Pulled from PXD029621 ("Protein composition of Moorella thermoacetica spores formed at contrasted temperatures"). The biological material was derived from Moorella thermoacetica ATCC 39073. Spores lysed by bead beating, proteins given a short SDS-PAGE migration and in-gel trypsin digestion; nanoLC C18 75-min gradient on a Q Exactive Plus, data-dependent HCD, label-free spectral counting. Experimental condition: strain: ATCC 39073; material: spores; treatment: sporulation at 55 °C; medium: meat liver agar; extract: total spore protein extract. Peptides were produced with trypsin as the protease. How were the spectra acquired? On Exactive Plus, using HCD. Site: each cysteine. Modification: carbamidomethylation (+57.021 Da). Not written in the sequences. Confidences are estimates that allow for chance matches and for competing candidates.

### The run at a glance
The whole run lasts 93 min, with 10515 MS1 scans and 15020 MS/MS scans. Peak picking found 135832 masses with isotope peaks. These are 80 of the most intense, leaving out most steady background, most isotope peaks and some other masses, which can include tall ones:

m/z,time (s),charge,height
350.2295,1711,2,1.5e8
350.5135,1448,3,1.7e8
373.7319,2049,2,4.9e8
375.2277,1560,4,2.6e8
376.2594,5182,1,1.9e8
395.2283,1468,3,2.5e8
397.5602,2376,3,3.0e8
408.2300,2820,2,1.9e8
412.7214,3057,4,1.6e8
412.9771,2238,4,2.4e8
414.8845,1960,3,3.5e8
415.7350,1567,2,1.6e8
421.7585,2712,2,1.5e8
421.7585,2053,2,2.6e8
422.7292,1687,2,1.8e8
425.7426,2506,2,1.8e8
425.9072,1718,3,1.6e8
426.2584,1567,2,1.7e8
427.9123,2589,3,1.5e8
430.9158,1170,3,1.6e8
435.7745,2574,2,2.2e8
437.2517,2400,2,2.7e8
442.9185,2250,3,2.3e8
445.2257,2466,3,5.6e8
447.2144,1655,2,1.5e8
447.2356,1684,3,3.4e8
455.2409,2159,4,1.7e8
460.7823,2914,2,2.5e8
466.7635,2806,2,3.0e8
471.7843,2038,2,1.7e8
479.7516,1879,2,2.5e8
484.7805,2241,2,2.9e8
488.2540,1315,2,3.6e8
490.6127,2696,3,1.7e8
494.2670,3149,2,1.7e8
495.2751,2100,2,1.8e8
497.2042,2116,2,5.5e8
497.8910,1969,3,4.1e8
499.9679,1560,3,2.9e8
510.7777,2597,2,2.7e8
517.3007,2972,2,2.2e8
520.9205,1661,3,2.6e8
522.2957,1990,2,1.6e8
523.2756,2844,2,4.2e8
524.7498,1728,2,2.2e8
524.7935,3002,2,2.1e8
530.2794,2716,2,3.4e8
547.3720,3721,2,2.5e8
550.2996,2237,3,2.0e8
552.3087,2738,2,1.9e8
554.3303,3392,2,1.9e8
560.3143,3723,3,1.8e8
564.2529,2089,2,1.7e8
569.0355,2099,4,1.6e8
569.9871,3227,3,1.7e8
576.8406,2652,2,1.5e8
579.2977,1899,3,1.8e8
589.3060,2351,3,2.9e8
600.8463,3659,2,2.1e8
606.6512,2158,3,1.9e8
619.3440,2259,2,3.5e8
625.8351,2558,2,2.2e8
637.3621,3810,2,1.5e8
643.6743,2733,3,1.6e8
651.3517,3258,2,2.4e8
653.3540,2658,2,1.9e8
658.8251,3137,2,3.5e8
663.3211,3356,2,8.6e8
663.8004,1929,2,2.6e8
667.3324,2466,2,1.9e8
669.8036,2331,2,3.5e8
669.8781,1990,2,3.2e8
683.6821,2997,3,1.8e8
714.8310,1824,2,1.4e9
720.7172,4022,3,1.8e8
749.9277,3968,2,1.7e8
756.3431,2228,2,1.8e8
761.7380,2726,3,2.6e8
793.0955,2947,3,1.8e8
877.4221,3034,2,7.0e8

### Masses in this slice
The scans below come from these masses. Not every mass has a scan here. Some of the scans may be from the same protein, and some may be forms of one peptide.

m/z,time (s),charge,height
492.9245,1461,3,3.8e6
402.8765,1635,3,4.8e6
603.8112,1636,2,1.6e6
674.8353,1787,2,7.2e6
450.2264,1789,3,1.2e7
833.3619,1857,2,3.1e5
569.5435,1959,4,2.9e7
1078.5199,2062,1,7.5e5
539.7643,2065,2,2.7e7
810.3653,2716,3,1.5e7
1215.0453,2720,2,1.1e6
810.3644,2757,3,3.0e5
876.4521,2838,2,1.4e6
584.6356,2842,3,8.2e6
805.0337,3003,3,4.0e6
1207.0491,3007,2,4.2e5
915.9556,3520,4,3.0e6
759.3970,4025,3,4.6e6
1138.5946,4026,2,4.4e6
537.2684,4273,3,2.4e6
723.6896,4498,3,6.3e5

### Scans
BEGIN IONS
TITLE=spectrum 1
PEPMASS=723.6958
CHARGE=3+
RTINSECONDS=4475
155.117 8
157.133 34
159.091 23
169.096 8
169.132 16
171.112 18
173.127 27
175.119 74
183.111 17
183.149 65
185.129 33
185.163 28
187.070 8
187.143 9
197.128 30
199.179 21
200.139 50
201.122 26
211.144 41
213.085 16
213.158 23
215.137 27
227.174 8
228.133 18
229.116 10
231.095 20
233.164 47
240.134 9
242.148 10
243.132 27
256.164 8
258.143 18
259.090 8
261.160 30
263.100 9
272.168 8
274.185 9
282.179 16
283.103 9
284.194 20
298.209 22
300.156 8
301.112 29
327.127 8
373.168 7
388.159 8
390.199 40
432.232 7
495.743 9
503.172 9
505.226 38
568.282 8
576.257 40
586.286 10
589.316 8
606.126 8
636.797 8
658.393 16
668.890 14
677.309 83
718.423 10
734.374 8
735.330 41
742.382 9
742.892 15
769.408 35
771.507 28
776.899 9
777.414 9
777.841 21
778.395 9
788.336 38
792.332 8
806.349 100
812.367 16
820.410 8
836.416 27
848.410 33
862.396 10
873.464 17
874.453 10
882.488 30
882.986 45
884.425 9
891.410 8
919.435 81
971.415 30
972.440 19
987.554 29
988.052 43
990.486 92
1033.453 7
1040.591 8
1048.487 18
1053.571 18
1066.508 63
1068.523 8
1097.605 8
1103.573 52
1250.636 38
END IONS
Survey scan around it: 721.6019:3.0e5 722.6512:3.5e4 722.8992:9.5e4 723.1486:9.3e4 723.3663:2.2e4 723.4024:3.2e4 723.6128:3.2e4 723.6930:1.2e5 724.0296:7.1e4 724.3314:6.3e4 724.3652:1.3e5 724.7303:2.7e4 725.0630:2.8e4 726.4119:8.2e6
Fragment annotation:
b2-H2O	240.134
internal IAA	256.164
b2	258.143
internal ADN	301.112
y3-NH3	373.168
y3	390.199
b9(2+)	495.743
y4	505.226
y5	576.257
y6	677.309
b6	735.330
y7-H2O	788.336
y7	806.349
b7	848.410
b8	919.435
b9	990.486
y9-H2O	1048.487
y9	1066.508
b10	1103.573
b11	1250.636
Rank 1: KEGYEQIAAIFLETADNEK 0.99
From: Rubrerythrin (Moth_1286, Q2RIY9)

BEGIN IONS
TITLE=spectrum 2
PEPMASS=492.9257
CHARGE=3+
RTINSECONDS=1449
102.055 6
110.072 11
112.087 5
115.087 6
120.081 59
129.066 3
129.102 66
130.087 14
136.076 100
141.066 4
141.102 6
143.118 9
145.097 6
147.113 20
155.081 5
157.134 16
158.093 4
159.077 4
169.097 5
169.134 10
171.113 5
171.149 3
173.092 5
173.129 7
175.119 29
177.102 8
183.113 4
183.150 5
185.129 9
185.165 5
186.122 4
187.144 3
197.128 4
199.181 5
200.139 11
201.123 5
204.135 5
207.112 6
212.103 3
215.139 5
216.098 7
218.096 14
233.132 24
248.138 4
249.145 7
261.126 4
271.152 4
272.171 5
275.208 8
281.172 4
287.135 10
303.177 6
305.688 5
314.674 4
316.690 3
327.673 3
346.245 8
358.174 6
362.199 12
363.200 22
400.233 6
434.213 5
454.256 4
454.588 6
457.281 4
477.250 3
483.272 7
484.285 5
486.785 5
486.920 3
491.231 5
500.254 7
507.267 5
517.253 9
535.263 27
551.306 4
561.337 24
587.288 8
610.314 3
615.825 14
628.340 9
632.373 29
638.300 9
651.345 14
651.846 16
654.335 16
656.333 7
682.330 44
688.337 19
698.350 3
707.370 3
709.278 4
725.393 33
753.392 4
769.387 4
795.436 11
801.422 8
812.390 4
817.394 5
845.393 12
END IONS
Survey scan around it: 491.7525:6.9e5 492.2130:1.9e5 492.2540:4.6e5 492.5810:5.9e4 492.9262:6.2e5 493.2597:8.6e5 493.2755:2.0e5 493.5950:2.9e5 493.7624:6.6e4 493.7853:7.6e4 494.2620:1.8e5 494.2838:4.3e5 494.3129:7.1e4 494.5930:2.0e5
Fragment annotation:
immonium R-NH3	112.087
immonium F	120.081
y1-H2O	129.102
y1-NH3	130.087
immonium Y	136.076
y1	147.113
b2	271.152
y2	275.208
y5(2+)	281.172
internal ASQ	287.135
y6(2+)	316.690
y3	346.245
internal ASQA	358.174
b3	434.213
y4-NH3	457.281
prec-H2O(3+)	486.920
a4	507.267
b4-H2O	517.253
b4	535.263
y5	561.337
y6	632.373
a5	654.335
b5	682.330
y7	795.436
a6	817.394
b6	845.393
Rank 1: NRYTFYASQAKK 0.99
From: Rubrerythrin (Moth_1286, Q2RIY9)

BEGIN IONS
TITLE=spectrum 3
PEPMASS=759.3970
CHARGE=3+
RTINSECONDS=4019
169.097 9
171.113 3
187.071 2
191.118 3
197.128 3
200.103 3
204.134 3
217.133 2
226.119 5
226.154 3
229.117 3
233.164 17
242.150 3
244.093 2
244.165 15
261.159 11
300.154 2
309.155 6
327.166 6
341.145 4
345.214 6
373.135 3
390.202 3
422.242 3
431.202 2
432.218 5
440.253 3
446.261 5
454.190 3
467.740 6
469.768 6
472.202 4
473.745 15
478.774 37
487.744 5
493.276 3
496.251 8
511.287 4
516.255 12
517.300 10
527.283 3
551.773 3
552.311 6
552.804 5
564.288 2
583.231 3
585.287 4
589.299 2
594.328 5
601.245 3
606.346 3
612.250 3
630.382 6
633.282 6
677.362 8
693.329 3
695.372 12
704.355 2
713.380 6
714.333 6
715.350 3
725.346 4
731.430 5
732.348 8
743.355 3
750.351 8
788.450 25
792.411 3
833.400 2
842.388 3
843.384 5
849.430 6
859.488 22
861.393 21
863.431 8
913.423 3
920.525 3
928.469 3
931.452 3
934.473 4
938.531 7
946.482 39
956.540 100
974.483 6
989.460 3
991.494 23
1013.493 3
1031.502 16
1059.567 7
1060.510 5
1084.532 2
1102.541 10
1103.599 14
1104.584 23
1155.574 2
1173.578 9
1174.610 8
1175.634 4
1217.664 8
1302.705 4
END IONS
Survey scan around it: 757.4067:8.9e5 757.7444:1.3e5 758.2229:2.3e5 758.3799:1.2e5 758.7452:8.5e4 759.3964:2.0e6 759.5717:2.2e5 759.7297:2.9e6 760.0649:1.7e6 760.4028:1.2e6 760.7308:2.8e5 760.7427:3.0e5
Fragment annotation:
internal PA	169.097
internal IG	171.113
internal EG	187.071
internal GAA	200.103
internal PAG	226.119
y2-H2O	226.154
internal EV	229.117
a2	233.164
internal IGA	242.150
internal EGG	244.093
y2	244.165
b2	261.159
internal LEG	300.154
internal PAGT	327.166
y3	345.214
internal EGGE	373.135
b3	390.202
internal PAGTI	440.253
y4	446.261
y10-H2O(2+)	469.768
y10(2+)	478.774
internal PAGTIA	511.287
y5	517.300
y11(2+)	552.311
y6	630.382
b6	633.282
y7	731.430
y8	788.450
a8	833.400
b8-H2O	843.384
y9	859.488
b8	861.393
y10-H2O	938.531
a9	946.482
y10	956.540
b9	974.483
b10-H2O	1013.493
b10	1031.502
b11-H2O	1084.532
b11	1102.541
y11	1103.599
b12-H2O	1155.574
b12	1173.578
y14	1302.705
Rank 1: FLEGGEVEIGAAFPAGTIATTPK 0.99
From: Rubrerythrin (Moth_1286, Q2RIY9)

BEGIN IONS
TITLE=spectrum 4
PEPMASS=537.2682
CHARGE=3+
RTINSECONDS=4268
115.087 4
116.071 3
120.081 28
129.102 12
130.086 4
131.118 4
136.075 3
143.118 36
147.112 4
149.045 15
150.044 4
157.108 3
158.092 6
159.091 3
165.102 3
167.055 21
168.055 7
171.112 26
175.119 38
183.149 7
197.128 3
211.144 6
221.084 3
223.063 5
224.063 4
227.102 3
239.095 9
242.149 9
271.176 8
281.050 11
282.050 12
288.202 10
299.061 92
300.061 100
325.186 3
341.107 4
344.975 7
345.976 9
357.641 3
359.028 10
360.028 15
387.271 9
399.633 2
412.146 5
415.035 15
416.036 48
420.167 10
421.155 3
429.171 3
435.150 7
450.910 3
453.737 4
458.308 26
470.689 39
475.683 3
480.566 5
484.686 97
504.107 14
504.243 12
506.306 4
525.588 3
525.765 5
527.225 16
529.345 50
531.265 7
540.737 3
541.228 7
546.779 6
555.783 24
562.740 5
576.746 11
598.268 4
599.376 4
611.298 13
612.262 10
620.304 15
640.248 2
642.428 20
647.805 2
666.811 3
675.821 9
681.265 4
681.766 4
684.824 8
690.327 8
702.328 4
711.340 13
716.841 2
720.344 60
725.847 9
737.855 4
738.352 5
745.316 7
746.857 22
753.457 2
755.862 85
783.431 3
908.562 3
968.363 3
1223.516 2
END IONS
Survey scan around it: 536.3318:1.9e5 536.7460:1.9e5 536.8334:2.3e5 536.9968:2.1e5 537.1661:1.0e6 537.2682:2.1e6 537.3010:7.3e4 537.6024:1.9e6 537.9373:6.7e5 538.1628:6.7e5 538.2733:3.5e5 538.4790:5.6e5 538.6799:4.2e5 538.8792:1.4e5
Fragment annotation: no assignments
Rank 1: none found

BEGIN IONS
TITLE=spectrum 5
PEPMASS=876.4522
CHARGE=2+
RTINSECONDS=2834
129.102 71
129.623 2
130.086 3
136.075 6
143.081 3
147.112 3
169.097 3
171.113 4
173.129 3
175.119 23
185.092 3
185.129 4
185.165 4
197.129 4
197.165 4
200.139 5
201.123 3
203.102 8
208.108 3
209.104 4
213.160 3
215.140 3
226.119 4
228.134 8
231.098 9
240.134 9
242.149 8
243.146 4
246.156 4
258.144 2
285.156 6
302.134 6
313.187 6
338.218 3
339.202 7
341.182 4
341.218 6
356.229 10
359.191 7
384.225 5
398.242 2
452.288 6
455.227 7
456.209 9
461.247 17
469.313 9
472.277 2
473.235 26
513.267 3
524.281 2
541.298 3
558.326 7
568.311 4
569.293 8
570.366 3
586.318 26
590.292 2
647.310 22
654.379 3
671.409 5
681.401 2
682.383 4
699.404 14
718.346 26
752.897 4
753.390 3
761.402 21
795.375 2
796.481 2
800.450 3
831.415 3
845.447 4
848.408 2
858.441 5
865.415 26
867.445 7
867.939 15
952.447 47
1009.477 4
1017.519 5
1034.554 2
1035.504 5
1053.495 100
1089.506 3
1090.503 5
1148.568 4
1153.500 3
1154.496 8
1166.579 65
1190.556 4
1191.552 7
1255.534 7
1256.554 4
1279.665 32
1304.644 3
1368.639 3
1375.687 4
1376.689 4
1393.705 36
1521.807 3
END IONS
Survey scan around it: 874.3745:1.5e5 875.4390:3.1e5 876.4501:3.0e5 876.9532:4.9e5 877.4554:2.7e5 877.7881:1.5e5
Fragment annotation:
y1	175.119
internal LT-H2O	197.129
internal NL-CO	200.139
a2	203.102
internal LT	215.140
internal NL	228.134
b2	231.098
internal EK-H2O	240.134
internal KN	243.146
y2	246.156
internal EK	258.144
b3-H2O	341.182
internal NLL	341.218
internal KNL	356.229
b3	359.191
b4-H2O	455.227
b4-NH3	456.209
y4	461.247
internal KNLL	469.313
b4	473.235
a5	558.326
b5-H2O	568.311
b5-NH3	569.293
b5	586.318
y5	590.292
y6	647.310
a6	671.409
b6	699.404
y7	718.346
y14-NH3(2+)	752.897
y14(2+)	761.402
b7	800.450
y8	865.415
prec-H2O(2+)	867.445
prec-NH3(2+)	867.939
y9	952.447
b9-NH3	1017.519
b9	1034.554
y10	1053.495
y11-H2O	1148.568
y11	1166.579
y12	1279.665
y13-H2O	1375.687
y13-NH3	1376.689
y13	1393.705
y14	1521.807
Rank 1: TEKNLLTSFAGESQAR 0.99
From: Rubrerythrin (Moth_1286, Q2RIY9)

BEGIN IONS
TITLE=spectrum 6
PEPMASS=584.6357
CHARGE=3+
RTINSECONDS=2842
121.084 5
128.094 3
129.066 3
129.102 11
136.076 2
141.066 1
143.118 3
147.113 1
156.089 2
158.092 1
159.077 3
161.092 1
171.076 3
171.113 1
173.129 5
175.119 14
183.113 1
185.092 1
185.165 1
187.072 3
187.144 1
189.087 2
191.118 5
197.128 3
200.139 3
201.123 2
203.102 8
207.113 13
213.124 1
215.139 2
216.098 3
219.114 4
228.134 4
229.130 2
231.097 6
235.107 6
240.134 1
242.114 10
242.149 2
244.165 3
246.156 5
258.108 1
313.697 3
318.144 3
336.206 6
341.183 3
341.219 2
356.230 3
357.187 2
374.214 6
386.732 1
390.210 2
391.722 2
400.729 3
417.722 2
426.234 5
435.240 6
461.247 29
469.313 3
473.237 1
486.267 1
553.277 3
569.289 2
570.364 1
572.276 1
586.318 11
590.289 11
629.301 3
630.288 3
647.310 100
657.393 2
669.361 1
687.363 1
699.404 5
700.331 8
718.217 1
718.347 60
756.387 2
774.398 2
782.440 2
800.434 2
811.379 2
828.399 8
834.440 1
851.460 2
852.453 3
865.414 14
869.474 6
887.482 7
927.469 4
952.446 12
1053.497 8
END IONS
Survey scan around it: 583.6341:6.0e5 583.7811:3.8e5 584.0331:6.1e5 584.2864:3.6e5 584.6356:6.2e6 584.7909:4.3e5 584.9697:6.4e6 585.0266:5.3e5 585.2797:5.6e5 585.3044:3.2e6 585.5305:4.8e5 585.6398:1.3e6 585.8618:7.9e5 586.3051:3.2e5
The same neutral mass as scan 5, at another charge and at about the same time. Recurring here: that scan's y2, y4, y5, y6, y7, y8, y9 and y10.
Fragment annotation:
internal AG	129.066
y1-NH3	158.092
internal GE-CO	159.077
internal TS-CO	161.092
internal TS-H2O	171.076
y1	175.119
internal GE	187.072
internal LT-CO	187.144
internal TS	189.087
internal FA-CO	191.118
internal LT-H2O	197.128
internal NL-CO	200.139
a2	203.102
internal SF-CO	207.113
internal LT	215.139
internal SQ	216.098
internal FA	219.114
internal NL	228.134
y2-NH3	229.130
b2	231.097
internal SF	235.107
y2	246.156
internal AGE	258.108
b3-H2O	341.183
internal NLL	341.219
internal KNL	356.230
y3-NH3	357.187
y3	374.214
b7-H2O(2+)	391.722
b7(2+)	400.729
b8-H2O(2+)	435.240
y4	461.247
internal KNLL	469.313
b4	473.237
b5-NH3	569.289
y5-H2O	572.276
b5	586.318
y5	590.289
y6-H2O	629.301
y6-NH3	630.288
y6	647.310
b6	699.404
y7-H2O	700.331
y7	718.347
b7-H2O	782.440
y8	865.414
b8-H2O	869.474
b8	887.482
y9	952.446
y10	1053.497
Rank 1: TEKNLLTSFAGESQAR 0.99
From: Rubrerythrin (Moth_1286, Q2RIY9)

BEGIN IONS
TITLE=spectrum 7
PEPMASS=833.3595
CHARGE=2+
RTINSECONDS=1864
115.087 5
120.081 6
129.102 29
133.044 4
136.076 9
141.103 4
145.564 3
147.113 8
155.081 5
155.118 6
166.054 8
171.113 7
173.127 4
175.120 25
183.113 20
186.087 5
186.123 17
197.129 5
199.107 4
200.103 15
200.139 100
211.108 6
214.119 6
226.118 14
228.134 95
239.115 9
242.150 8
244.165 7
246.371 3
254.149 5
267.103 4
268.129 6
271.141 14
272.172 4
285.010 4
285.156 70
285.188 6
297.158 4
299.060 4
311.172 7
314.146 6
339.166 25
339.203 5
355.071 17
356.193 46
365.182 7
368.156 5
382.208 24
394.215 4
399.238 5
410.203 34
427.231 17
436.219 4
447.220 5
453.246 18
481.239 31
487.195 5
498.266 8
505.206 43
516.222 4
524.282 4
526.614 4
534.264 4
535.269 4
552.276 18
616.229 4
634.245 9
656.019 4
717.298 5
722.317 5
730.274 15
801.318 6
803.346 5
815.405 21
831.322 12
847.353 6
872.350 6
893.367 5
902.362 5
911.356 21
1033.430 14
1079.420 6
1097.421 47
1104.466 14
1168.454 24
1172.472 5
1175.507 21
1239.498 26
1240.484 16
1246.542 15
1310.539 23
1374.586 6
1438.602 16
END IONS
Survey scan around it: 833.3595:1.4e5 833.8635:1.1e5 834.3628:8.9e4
Fragment annotation:
immonium Y	136.076
y1	166.054
internal LG	171.113
internal GAA	200.103
a2	200.139
b2-NH3	211.108
internal AAA	214.119
b2	228.134
internal HT	239.115
internal LGA	242.150
y2	267.103
b3-NH3	268.129
internal GAAA	271.141
b3	285.156
b4-NH3	339.166
b4	356.193
internal EHT	368.156
a5	399.238
b5-NH3	410.203
b5	427.231
b6-NH3	481.239
y4-H2O	487.195
b6	498.266
y4	505.206
b7-NH3	552.276
y5	634.245
y7-CH4SO	847.353
y7	911.356
y9-CH4SO	1033.430
y9-H2O	1079.420
y9	1097.421
y10-CH4SO	1104.466
y10	1168.454
y11	1239.498
y12-CH4SO	1246.542
y12	1310.539
y14-CH4SO	1374.586
y14	1438.602
Rank 1: NLGAAAAGENYEHTTM[+15.9949] 0.99
From: Rubrerythrin (Moth_1286, Q2RIY9)

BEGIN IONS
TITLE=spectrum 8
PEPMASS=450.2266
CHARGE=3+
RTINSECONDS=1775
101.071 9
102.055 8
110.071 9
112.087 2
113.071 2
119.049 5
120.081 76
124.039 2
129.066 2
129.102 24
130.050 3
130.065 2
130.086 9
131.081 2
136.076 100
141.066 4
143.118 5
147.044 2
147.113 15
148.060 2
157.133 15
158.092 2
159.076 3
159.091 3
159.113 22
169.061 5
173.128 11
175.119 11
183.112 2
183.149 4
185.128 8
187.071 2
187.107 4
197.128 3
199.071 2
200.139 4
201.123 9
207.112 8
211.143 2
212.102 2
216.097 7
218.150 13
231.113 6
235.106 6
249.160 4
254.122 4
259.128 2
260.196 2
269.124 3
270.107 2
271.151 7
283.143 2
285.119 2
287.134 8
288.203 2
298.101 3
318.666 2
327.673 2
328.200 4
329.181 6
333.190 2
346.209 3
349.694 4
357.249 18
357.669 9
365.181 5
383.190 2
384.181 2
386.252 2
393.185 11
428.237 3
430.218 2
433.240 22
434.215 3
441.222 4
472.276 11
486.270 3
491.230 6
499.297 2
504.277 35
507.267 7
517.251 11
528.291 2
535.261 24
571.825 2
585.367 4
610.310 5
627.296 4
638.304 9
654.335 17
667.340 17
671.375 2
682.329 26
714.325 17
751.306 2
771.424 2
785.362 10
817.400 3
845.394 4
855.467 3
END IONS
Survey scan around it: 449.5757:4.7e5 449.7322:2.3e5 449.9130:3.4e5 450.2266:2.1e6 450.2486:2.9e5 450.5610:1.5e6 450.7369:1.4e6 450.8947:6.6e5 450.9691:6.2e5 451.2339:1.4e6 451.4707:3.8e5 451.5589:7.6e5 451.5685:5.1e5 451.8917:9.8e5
Relative to scan 2, this peptide measures about 128.10 Da lighter. Recurring here: scan 2's b2, b3, b4, b5, b6 and y1. Moved by the same mass: that scan's y3 to 218.150 (y2 here), y5 to 433.240 (y4 here), y6 to 504.277 (y5 here), y7 to 667.340 (y6 here).
Fragment annotation:
immonium Q	101.071
immonium R-NH3	112.087
immonium F	120.081
y1-H2O	129.102
y1-NH3	130.086
internal AS-CO	131.081
immonium Y	136.076
internal AS-H2O	141.066
y1	147.113
internal AS	159.076
y2-H2O	200.139
y2-NH3	201.123
internal YA-CO	207.112
internal SQ	216.097
y2	218.150
internal YA	235.106
b2-NH3	254.122
b4-H2O(2+)	259.128
internal ASQ-H2O	269.124
b2	271.151
internal ASQ	287.134
y3-H2O	328.200
y3-NH3	329.181
y3	346.209
y4	433.240
b3	434.215
y5-H2O	486.270
y5	504.277
a4	507.267
b4-H2O	517.251
b4	535.261
a5	654.335
y6	667.340
b5	682.329
a6	817.400
b6	845.394
Rank 1: NRYTFYASQAK 0.99
From: Rubrerythrin (Moth_1286, Q2RIY9)

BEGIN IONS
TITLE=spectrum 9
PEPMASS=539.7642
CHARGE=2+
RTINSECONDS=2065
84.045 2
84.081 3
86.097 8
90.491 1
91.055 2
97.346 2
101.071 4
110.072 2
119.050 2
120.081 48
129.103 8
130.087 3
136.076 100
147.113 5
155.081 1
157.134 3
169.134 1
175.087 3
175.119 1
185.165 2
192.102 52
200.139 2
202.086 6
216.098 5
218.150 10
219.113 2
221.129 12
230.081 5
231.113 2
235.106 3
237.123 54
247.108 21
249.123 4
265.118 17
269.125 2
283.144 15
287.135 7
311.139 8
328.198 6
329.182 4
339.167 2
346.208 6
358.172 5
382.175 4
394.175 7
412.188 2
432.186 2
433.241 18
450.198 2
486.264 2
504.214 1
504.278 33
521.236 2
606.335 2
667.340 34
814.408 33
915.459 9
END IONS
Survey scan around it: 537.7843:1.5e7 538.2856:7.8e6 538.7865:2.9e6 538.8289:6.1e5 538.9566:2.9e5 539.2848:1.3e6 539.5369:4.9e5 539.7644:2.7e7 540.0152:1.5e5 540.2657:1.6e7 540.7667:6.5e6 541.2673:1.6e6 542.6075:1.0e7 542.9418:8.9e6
Against scan 8, this peptide measures about 270.14 Da lighter. Shared peaks include that scan's y1, y2, y3, y4, y5 and y6. Shifted by that mass: scan 8's b4 to 265.118 (b2 here), b5 to 412.188 (b3 here).
Fragment annotation:
immonium Q-NH3	84.045
immonium K-NH3	84.081
immonium Q	101.071
immonium F	120.081
y1-H2O	129.103
y1-NH3	130.087
immonium Y	136.076
y1	147.113
y2-H2O	200.139
internal SQ	216.098
y2	218.150
internal TF-CO	221.129
internal TF-H2O	231.113
internal YA	235.106
a2	237.123
b2-H2O	247.108
internal TF	249.123
b2	265.118
internal ASQ-H2O	269.125
internal FY-CO	283.144
internal ASQ	287.135
internal FY	311.139
y3-H2O	328.198
y3-NH3	329.182
y3	346.208
internal ASQA	358.172
internal FYA	382.175
b3-H2O	394.175
b3	412.188
y4	433.241
internal YASQ	450.198
y5-H2O	486.264
y5	504.278
y6	667.340
y7	814.408
y8	915.459
Rank 1: YTFYASQAK 0.99
From: Rubrerythrin (Moth_1286, Q2RIY9)

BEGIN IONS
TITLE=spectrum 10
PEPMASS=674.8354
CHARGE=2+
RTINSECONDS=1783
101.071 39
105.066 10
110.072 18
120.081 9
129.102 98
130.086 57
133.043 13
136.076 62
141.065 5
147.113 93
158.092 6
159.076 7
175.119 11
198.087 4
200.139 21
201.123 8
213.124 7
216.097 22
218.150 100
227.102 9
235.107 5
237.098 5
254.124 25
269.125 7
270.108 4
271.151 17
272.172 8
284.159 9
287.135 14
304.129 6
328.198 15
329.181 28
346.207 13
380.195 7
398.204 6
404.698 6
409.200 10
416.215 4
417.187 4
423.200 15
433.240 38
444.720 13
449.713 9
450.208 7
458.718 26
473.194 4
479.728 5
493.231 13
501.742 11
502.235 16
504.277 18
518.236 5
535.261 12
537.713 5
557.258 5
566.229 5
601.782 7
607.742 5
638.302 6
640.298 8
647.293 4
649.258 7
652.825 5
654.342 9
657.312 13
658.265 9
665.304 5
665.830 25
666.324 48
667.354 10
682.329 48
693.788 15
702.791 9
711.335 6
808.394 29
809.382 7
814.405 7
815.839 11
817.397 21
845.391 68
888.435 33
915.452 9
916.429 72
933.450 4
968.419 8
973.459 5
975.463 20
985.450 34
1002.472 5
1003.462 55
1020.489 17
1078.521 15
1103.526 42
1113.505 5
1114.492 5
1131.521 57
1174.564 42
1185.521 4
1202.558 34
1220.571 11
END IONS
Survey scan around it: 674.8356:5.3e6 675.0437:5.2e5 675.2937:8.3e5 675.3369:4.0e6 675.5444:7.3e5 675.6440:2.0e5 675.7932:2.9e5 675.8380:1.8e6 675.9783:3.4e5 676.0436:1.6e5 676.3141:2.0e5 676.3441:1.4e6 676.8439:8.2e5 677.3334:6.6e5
The same neutral mass as scan 8, in a different charge state and at about the same time. Recurring here: scan 8's b4, b5, b6, y1, y2, y3, y4 and y5.
Fragment annotation:
immonium Q	101.071
immonium F	120.081
y1-H2O	129.102
y1-NH3	130.086
immonium Y	136.076
internal AS-H2O	141.065
y1	147.113
internal AS	159.076
internal SQ-H2O	198.087
y2-H2O	200.139
y2-NH3	201.123
internal SQ	216.097
y2	218.150
internal YA	235.107
b2-NH3	254.124
internal ASQ-H2O	269.125
b2	271.151
internal ASQ	287.135
y3-H2O	328.198
y3-NH3	329.181
y3	346.207
y4-NH3	416.215
b3-NH3	417.187
b6(2+)	423.200
y4	433.240
b7-H2O(2+)	449.713
b7-NH3(2+)	450.208
b7(2+)	458.718
b8-H2O(2+)	493.231
b8(2+)	502.235
y5	504.277
b4-NH3	518.236
b4	535.261
b9-H2O(2+)	557.258
b10(2+)	601.782
b5-NH3	665.304
prec-H2O(2+)	665.830
prec-NH3(2+)	666.324
b5	682.329
y7	814.405
a6	817.397
b6	845.391
a7	888.435
y8	915.452
b7	916.429
a8	975.463
b8-H2O	985.450
b8	1003.462
y9	1078.521
a9	1103.526
b9-H2O	1113.505
b9-NH3	1114.492
b9	1131.521
a10	1174.564
b10-NH3	1185.521
b10	1202.558
Rank 1: NRYTFYASQAK 0.99
From: Rubrerythrin (Moth_1286, Q2RIY9)

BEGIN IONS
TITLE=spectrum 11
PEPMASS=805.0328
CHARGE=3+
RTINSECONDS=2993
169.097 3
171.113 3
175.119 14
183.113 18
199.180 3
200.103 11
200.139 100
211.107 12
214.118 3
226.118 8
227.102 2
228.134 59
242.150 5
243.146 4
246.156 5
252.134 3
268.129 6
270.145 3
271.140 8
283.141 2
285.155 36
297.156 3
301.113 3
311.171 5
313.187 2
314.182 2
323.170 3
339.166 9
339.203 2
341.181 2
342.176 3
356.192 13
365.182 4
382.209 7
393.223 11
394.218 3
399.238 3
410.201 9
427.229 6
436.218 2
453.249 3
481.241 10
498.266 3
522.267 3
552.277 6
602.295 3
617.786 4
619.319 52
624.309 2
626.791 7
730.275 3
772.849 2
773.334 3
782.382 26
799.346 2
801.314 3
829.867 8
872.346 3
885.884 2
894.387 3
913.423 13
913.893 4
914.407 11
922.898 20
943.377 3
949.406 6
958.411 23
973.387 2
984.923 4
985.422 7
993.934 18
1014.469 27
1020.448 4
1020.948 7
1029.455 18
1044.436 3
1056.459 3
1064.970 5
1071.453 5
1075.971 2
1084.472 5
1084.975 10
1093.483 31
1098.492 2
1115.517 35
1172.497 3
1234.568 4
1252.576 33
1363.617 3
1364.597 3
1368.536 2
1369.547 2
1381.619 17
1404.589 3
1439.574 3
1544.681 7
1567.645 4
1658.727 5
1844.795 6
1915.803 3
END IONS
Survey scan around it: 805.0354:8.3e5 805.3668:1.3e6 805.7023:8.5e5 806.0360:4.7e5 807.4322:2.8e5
Relative to scan 7, the neutral mass is about 747.37 Da heavier. Shared peaks include scan 7's b2, b3, b4, b5 and b6. Moved by the same mass: that scan's y1 to 913.423 (y7 here), y2 to 1014.469 (y8 here), y4 to 1252.576 (y10 here), y5 to 1381.619 (y11 here), y7 to 1658.727 (y13 here).
Fragment annotation:
internal LG	171.113
y1	175.119
internal GAA	200.103
a2	200.139
b2-NH3	211.107
internal AAA	214.118
internal PE	227.102
b2	228.134
internal LGA	242.150
y2	246.156
b3-NH3	268.129
internal GAAA	271.140
b3	285.155
internal GEN	301.113
internal LGAA	313.187
b4-NH3	339.166
b4	356.192
y3	393.223
b5-NH3	410.201
b5	427.229
b6-NH3	481.241
b6	498.266
y4	522.267
b7-NH3	552.277
y5-NH3	602.295
y10-H2O(2+)	617.786
y5	619.319
y10(2+)	626.791
y12(2+)	772.849
y6	782.382
y13(2+)	829.867
y14(2+)	894.387
y7	913.423
y15-H2O(2+)	913.893
y15(2+)	922.898
y16-H2O(2+)	949.406
y16(2+)	958.411
y17-H2O(2+)	984.923
y17-NH3(2+)	985.422
y17(2+)	993.934
y8	1014.469
y18-H2O(2+)	1020.448
y18-NH3(2+)	1020.948
y18(2+)	1029.455
y19-NH3(2+)	1056.459
y19(2+)	1064.970
b20(2+)	1084.472
y20-NH3(2+)	1084.975
y20(2+)	1093.483
y9-NH3	1098.492
y9	1115.517
y10-H2O	1234.568
y10	1252.576
y11-H2O	1363.617
y11-NH3	1364.597
y11	1381.619
y12	1544.681
y13	1658.727
y15	1844.795
Rank 1: NLGAAAAGENYEHTTMYPEFAR 0.99
From: Rubrerythrin (Moth_1286, Q2RIY9)

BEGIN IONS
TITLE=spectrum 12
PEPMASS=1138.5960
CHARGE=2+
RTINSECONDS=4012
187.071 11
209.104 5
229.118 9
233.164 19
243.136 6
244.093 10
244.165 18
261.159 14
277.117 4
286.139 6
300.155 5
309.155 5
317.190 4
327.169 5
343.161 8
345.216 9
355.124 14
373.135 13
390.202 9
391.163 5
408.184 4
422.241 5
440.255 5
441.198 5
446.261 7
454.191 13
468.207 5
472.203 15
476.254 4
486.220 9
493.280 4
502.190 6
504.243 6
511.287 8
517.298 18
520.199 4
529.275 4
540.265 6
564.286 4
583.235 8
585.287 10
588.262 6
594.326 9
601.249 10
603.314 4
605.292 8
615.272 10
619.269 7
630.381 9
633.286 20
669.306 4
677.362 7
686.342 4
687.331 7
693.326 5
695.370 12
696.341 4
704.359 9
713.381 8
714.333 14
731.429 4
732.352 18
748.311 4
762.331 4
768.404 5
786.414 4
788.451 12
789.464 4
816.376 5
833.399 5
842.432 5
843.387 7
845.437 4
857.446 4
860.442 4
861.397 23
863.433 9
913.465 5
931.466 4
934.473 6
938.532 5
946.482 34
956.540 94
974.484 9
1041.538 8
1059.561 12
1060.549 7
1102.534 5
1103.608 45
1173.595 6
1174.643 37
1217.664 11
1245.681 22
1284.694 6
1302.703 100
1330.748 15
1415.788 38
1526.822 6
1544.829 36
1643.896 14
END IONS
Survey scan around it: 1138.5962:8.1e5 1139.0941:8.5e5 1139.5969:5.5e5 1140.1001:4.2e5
The same neutral mass as scan 3, at another charge and at about the same time. Shared peaks include scan 3's y4, y5, y6, y7, y8, y10, y11 and y14.
Fragment annotation:
internal EG	187.071
internal EV	229.118
a2	233.164
internal LE	243.136
internal EGG	244.093
y2	244.165
b2	261.159
internal GEV	286.139
internal LEG	300.155
internal GGEV	343.161
y3	345.216
internal EGGE	373.135
b3	390.202
y4	446.261
b5	504.243
internal PAGTIA	511.287
y5	517.298
a6	605.292
b6-H2O	615.272
y6	630.381
b6	633.286
a7	704.359
y7	731.429
b7	732.352
y8	788.451
a8	833.399
b8-H2O	843.387
b8	861.397
y10-H2O	938.532
a9	946.482
y10	956.540
b9	974.484
b11	1102.534
y11	1103.608
y12	1174.643
y13	1245.681
y14-H2O	1284.694
y14	1302.703
y15	1415.788
y16-H2O	1526.822
y16	1544.829
y17	1643.896
Rank 1: FLEGGEVEIGAAFPAGTIATTPK 0.99
From: Rubrerythrin (Moth_1286, Q2RIY9)

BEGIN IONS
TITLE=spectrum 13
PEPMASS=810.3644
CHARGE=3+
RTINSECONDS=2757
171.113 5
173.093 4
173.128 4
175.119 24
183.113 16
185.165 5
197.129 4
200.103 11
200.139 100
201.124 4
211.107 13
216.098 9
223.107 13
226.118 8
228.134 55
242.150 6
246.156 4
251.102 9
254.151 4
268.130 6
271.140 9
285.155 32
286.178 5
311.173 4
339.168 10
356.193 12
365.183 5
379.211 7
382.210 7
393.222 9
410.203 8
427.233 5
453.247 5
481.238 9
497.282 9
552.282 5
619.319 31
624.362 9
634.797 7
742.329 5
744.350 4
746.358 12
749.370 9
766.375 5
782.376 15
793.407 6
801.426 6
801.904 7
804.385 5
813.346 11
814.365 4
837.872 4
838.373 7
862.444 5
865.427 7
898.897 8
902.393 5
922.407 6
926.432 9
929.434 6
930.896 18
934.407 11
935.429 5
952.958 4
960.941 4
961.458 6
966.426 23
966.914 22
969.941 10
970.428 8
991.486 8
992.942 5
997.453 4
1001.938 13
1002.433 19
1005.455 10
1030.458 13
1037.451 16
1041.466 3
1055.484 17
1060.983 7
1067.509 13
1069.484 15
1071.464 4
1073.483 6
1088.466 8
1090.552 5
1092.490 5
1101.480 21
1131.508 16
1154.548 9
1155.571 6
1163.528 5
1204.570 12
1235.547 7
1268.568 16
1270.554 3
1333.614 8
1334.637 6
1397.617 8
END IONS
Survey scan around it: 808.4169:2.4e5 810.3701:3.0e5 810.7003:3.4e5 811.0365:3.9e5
Relative to scan 11, this peptide measures about 15.99 Da heavier. Shared peaks include that scan's b3, b4, b5, y1, y2, y3, y5 and y6. Moved by the same mass, divided by the ion's charge: that scan's b20(2+) to 1092.490, y7 to 929.434, y8 to 1030.458, y9 to 1131.508, y10 to 1268.568.
Fragment annotation:
internal LG	171.113
y1	175.119
internal GAA	200.103
a2	200.139
b2-NH3	211.107
b2	228.134
internal LGA	242.150
y2	246.156
b3-NH3	268.130
internal GAAA	271.140
b3	285.155
b4-NH3	339.168
b4	356.193
y3	393.222
b5-NH3	410.203
b5	427.233
b6-NH3	481.238
b7-NH3	552.282
y5	619.319
y10(2+)	634.797
b15-NH3(2+)	742.329
y6	782.376
y13(2+)	837.872
y13(2+) iso1	838.373
y15-CH4SO(2+)	898.897
y14(2+)	902.393
y7	929.434
y15(2+)	930.896
y16(2+)	966.426
y17-H2O(2+)	992.942
y17(2+)	1001.938
y17(2+) iso1	1002.433
y18-CH4SO(2+)	1005.455
y8	1030.458
y18(2+)	1037.451
y9-CH4SO	1067.509
y20-CH4SO(2+)	1069.484
b20(2+)	1092.490
y20(2+)	1101.480
y9	1131.508
y10-CH4SO	1204.570
y10	1268.568
y11-CH4SO	1333.614
y11	1397.617
Rank 1: NLGAAAAGENYEHTTM[+15.9949]YPEFAR 0.99
From: Rubrerythrin (Moth_1286, Q2RIY9)

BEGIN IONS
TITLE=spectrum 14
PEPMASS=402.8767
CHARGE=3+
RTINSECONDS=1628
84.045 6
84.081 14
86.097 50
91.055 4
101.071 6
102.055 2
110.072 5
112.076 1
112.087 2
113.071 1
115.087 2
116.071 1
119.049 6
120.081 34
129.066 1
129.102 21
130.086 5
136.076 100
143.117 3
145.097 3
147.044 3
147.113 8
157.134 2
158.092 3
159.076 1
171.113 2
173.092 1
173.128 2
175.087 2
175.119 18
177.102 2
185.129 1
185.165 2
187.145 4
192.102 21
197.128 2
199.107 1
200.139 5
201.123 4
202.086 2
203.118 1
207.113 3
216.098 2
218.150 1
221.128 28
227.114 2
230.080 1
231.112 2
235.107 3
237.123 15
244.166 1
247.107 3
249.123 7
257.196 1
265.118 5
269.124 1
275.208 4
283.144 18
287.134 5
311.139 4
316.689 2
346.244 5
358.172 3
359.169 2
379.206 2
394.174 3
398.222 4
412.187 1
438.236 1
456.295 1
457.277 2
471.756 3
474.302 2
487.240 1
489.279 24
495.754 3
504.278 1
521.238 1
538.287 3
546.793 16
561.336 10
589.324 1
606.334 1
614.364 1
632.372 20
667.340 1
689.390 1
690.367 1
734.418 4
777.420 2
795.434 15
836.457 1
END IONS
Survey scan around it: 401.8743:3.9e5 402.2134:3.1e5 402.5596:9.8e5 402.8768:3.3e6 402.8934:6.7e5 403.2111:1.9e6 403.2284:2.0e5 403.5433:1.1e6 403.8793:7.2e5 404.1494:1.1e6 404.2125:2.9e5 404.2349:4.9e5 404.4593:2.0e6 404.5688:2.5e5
Against scan 9, this peptide measures about 128.09 Da heavier. Shared peaks include scan 9's b2, b3 and y1. Moved by the same mass: that scan's y2 to 346.244 (y3 here), y3 to 474.302 (y4 here), y4 to 561.336 (y5 here), y5 to 632.372 (y6 here), y6 to 795.434 (y7 here).
Fragment annotation:
immonium Q-NH3	84.045
immonium K-NH3	84.081
immonium Q	101.071
immonium F	120.081
y1-H2O	129.102
y1-NH3	130.086
immonium Y	136.076
y1	147.113
internal AS	159.076
internal AK	200.139
internal YA-CO	207.113
internal SQ	216.098
internal TF-CO	221.128
internal TF-H2O	231.112
internal YA	235.107
a2	237.123
b2-H2O	247.107
internal TF	249.123
y2-H2O	257.196
b2	265.118
internal ASQ-H2O	269.124
y2	275.208
internal FY-CO	283.144
internal ASQ	287.134
internal FY	311.139
y6(2+)	316.689
y3	346.244
internal ASQA	358.172
b3-H2O	394.174
y7(2+)	398.222
b3	412.187
y4-H2O	456.295
y4-NH3	457.277
y8(2+)	471.756
y4	474.302
y5	561.336
y6-H2O	614.364
y6	632.372
y7-H2O	777.420
y7	795.434
Rank 1: YTFYASQAKK 0.99
From: Rubrerythrin (Moth_1286, Q2RIY9)

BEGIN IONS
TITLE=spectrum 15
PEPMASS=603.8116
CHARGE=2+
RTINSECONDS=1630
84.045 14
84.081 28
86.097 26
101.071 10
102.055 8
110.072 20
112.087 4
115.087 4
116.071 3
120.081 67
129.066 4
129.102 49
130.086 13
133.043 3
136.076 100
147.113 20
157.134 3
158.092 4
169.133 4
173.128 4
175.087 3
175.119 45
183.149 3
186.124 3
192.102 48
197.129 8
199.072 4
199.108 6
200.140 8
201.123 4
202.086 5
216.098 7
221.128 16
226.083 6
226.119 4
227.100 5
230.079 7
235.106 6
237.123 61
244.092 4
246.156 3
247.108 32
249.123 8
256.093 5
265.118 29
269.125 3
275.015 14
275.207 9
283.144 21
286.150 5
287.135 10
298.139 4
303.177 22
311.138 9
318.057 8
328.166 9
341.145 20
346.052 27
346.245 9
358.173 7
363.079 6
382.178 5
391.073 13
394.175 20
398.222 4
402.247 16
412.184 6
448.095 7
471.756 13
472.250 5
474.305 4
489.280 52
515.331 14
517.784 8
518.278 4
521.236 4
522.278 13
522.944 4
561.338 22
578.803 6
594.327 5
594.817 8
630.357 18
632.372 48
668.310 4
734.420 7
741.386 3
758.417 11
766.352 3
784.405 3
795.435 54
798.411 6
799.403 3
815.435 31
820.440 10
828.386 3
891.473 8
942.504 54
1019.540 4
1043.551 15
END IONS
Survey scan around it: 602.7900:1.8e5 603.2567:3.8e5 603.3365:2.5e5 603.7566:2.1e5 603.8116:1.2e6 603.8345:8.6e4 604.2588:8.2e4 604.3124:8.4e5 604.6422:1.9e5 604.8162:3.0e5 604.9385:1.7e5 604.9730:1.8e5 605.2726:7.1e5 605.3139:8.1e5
The same neutral mass as scan 14, at another charge and at about the same time. Shared peaks include that scan's y2, y3, y4, y5, y6, y7, y7(2+) and y8(2+).
Fragment annotation:
immonium Q-NH3	84.045
immonium K-NH3	84.081
immonium Q	101.071
immonium F	120.081
y1-H2O	129.102
y1-NH3	130.086
immonium Y	136.076
y1	147.113
internal AK	200.140
internal SQ	216.098
internal TF-CO	221.128
internal YA	235.106
a2	237.123
b2-H2O	247.108
internal TF	249.123
b2	265.118
internal ASQ-H2O	269.125
y2	275.207
internal FY-CO	283.144
internal ASQ	287.135
internal FY	311.138
y3	346.245
internal ASQA	358.173
internal FYA	382.178
b3-H2O	394.175
y7(2+)	398.222
b3	412.184
y8(2+)	471.756
y4	474.305
y9(2+)	522.278
y5	561.338
y6	632.372
y7	795.435
y8	942.504
y9	1043.551
Rank 1: YTFYASQAKK 0.99
From: Rubrerythrin (Moth_1286, Q2RIY9)

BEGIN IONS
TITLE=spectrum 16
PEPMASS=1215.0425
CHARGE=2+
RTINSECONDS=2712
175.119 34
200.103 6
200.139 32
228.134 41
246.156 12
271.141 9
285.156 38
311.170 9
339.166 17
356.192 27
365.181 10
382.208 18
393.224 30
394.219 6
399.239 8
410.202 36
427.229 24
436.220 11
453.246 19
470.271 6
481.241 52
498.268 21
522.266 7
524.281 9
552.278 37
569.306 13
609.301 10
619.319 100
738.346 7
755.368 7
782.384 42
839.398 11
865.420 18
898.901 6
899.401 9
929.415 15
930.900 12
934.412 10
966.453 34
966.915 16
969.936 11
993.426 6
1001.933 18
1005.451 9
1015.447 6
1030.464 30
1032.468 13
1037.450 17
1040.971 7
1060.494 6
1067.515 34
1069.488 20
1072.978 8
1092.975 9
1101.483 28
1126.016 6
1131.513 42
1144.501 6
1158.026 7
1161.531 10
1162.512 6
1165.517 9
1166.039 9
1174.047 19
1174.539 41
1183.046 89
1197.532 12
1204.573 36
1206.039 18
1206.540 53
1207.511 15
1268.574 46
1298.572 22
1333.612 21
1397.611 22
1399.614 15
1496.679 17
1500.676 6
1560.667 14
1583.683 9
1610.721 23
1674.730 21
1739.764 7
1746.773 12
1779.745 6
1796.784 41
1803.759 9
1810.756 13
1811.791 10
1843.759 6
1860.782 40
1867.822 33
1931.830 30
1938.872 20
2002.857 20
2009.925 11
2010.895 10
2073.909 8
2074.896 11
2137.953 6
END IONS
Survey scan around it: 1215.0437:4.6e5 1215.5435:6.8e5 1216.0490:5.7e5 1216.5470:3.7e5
The same neutral mass as scan 13, in a different charge state. Recurring here: scan 13's y8, y9, y10, y11, y15(2+), y17(2+), y18(2+) and y20(2+).
Fragment annotation:
y1	175.119
internal GAA	200.103
a2	200.139
b2	228.134
y2	246.156
internal GAAA	271.141
b3	285.156
b4-NH3	339.166
b4	356.192
y3	393.224
b5-NH3	410.202
b5	427.229
a6	470.271
b6-NH3	481.241
b6	498.268
y4	522.266
b7-NH3	552.278
b7	569.306
b8-NH3	609.301
y5	619.319
b9-NH3	738.346
b9	755.368
y6	782.384
y7-CH4SO	865.420
y15-CH4SO(2+)	898.901
y15-CH4SO(2+) iso1	899.401
y7	929.415
y15(2+)	930.900
y17-CH4SO(2+)	969.936
y17-NH3(2+)	993.426
y17(2+)	1001.933
y18-CH4SO(2+)	1005.451
b11-NH3	1015.447
y8	1030.464
b11	1032.468
y18(2+)	1037.450
y19-CH4SO(2+)	1040.971
y9-CH4SO	1067.515
y20-CH4SO(2+)	1069.488
y19(2+)	1072.978
y20-NH3(2+)	1092.975
y20(2+)	1101.483
y21-CH4SO(2+)	1126.016
y9	1131.513
b12-NH3	1144.501
y21(2+)	1158.026
b12	1161.531
prec-CH4SO(2+)	1183.046
y10-CH4SO	1204.573
prec-H2O(2+)	1206.039
prec-NH3(2+)	1206.540
y10	1268.574
b13	1298.572
y11-CH4SO	1333.612
y11	1397.611
b14	1399.614
y12-CH4SO	1496.679
b15	1500.676
y12	1560.667
y13-CH4SO	1610.721
y13	1674.730
y14-CH4SO	1739.764
b17-CH4SO	1746.773
y15-CH4SO	1796.784
y14	1803.759
b17	1810.756
y15-NH3	1843.759
y15	1860.782
y16-CH4SO	1867.822
y16	1931.830
y17-CH4SO	1938.872
y17	2002.857
y18	2073.909
y18 iso1	2074.896
y20-CH4SO	2137.953
Rank 1: NLGAAAAGENYEHTTM[+15.9949]YPEFAR 0.99
From: Rubrerythrin (Moth_1286, Q2RIY9)

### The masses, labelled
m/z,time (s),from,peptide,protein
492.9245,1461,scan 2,NRYTFYASQAKK,Rubrerythrin (Q2RIY9)
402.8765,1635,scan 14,YTFYASQAKK,Rubrerythrin (Q2RIY9)
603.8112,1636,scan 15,YTFYASQAKK,Rubrerythrin (Q2RIY9)
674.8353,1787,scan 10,NRYTFYASQAK,Rubrerythrin (Q2RIY9)
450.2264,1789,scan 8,NRYTFYASQAK,Rubrerythrin (Q2RIY9)
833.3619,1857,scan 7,NLGAAAAGENYEHTTM[+15.9949],Rubrerythrin (Q2RIY9)
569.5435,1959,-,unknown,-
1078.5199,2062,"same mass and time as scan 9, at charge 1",YTFYASQAK,Rubrerythrin (Q2RIY9)
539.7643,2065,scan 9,YTFYASQAK,Rubrerythrin (Q2RIY9)
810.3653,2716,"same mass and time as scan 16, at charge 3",NLGAAAAGENYEHTTM[+15.9949]YPEFAR,Rubrerythrin (Q2RIY9)
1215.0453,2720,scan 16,NLGAAAAGENYEHTTM[+15.9949]YPEFAR,Rubrerythrin (Q2RIY9)
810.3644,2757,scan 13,NLGAAAAGENYEHTTM[+15.9949]YPEFAR,Rubrerythrin (Q2RIY9)
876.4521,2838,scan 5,TEKNLLTSFAGESQAR,Rubrerythrin (Q2RIY9)
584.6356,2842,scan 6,TEKNLLTSFAGESQAR,Rubrerythrin (Q2RIY9)
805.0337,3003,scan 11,NLGAAAAGENYEHTTMYPEFAR,Rubrerythrin (Q2RIY9)
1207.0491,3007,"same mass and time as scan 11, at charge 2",NLGAAAAGENYEHTTMYPEFAR,Rubrerythrin (Q2RIY9)
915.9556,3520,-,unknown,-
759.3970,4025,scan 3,FLEGGEVEIGAAFPAGTIATTPK,Rubrerythrin (Q2RIY9)
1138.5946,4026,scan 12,FLEGGEVEIGAAFPAGTIATTPK,Rubrerythrin (Q2RIY9)
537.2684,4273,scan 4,unknown,-
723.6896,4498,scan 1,KEGYEQIAAIFLETADNEK,Rubrerythrin (Q2RIY9)

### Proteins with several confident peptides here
- Scans 1, 2, 3, 5, 6, 7, 8, 9, 10, 11, 12, 13, 14, 15 and 16: 9 peptides of Rubrerythrin (Moth_1286, Q2RIY9). These scans cover residues 9-54 and 63-107 of its 191 residues.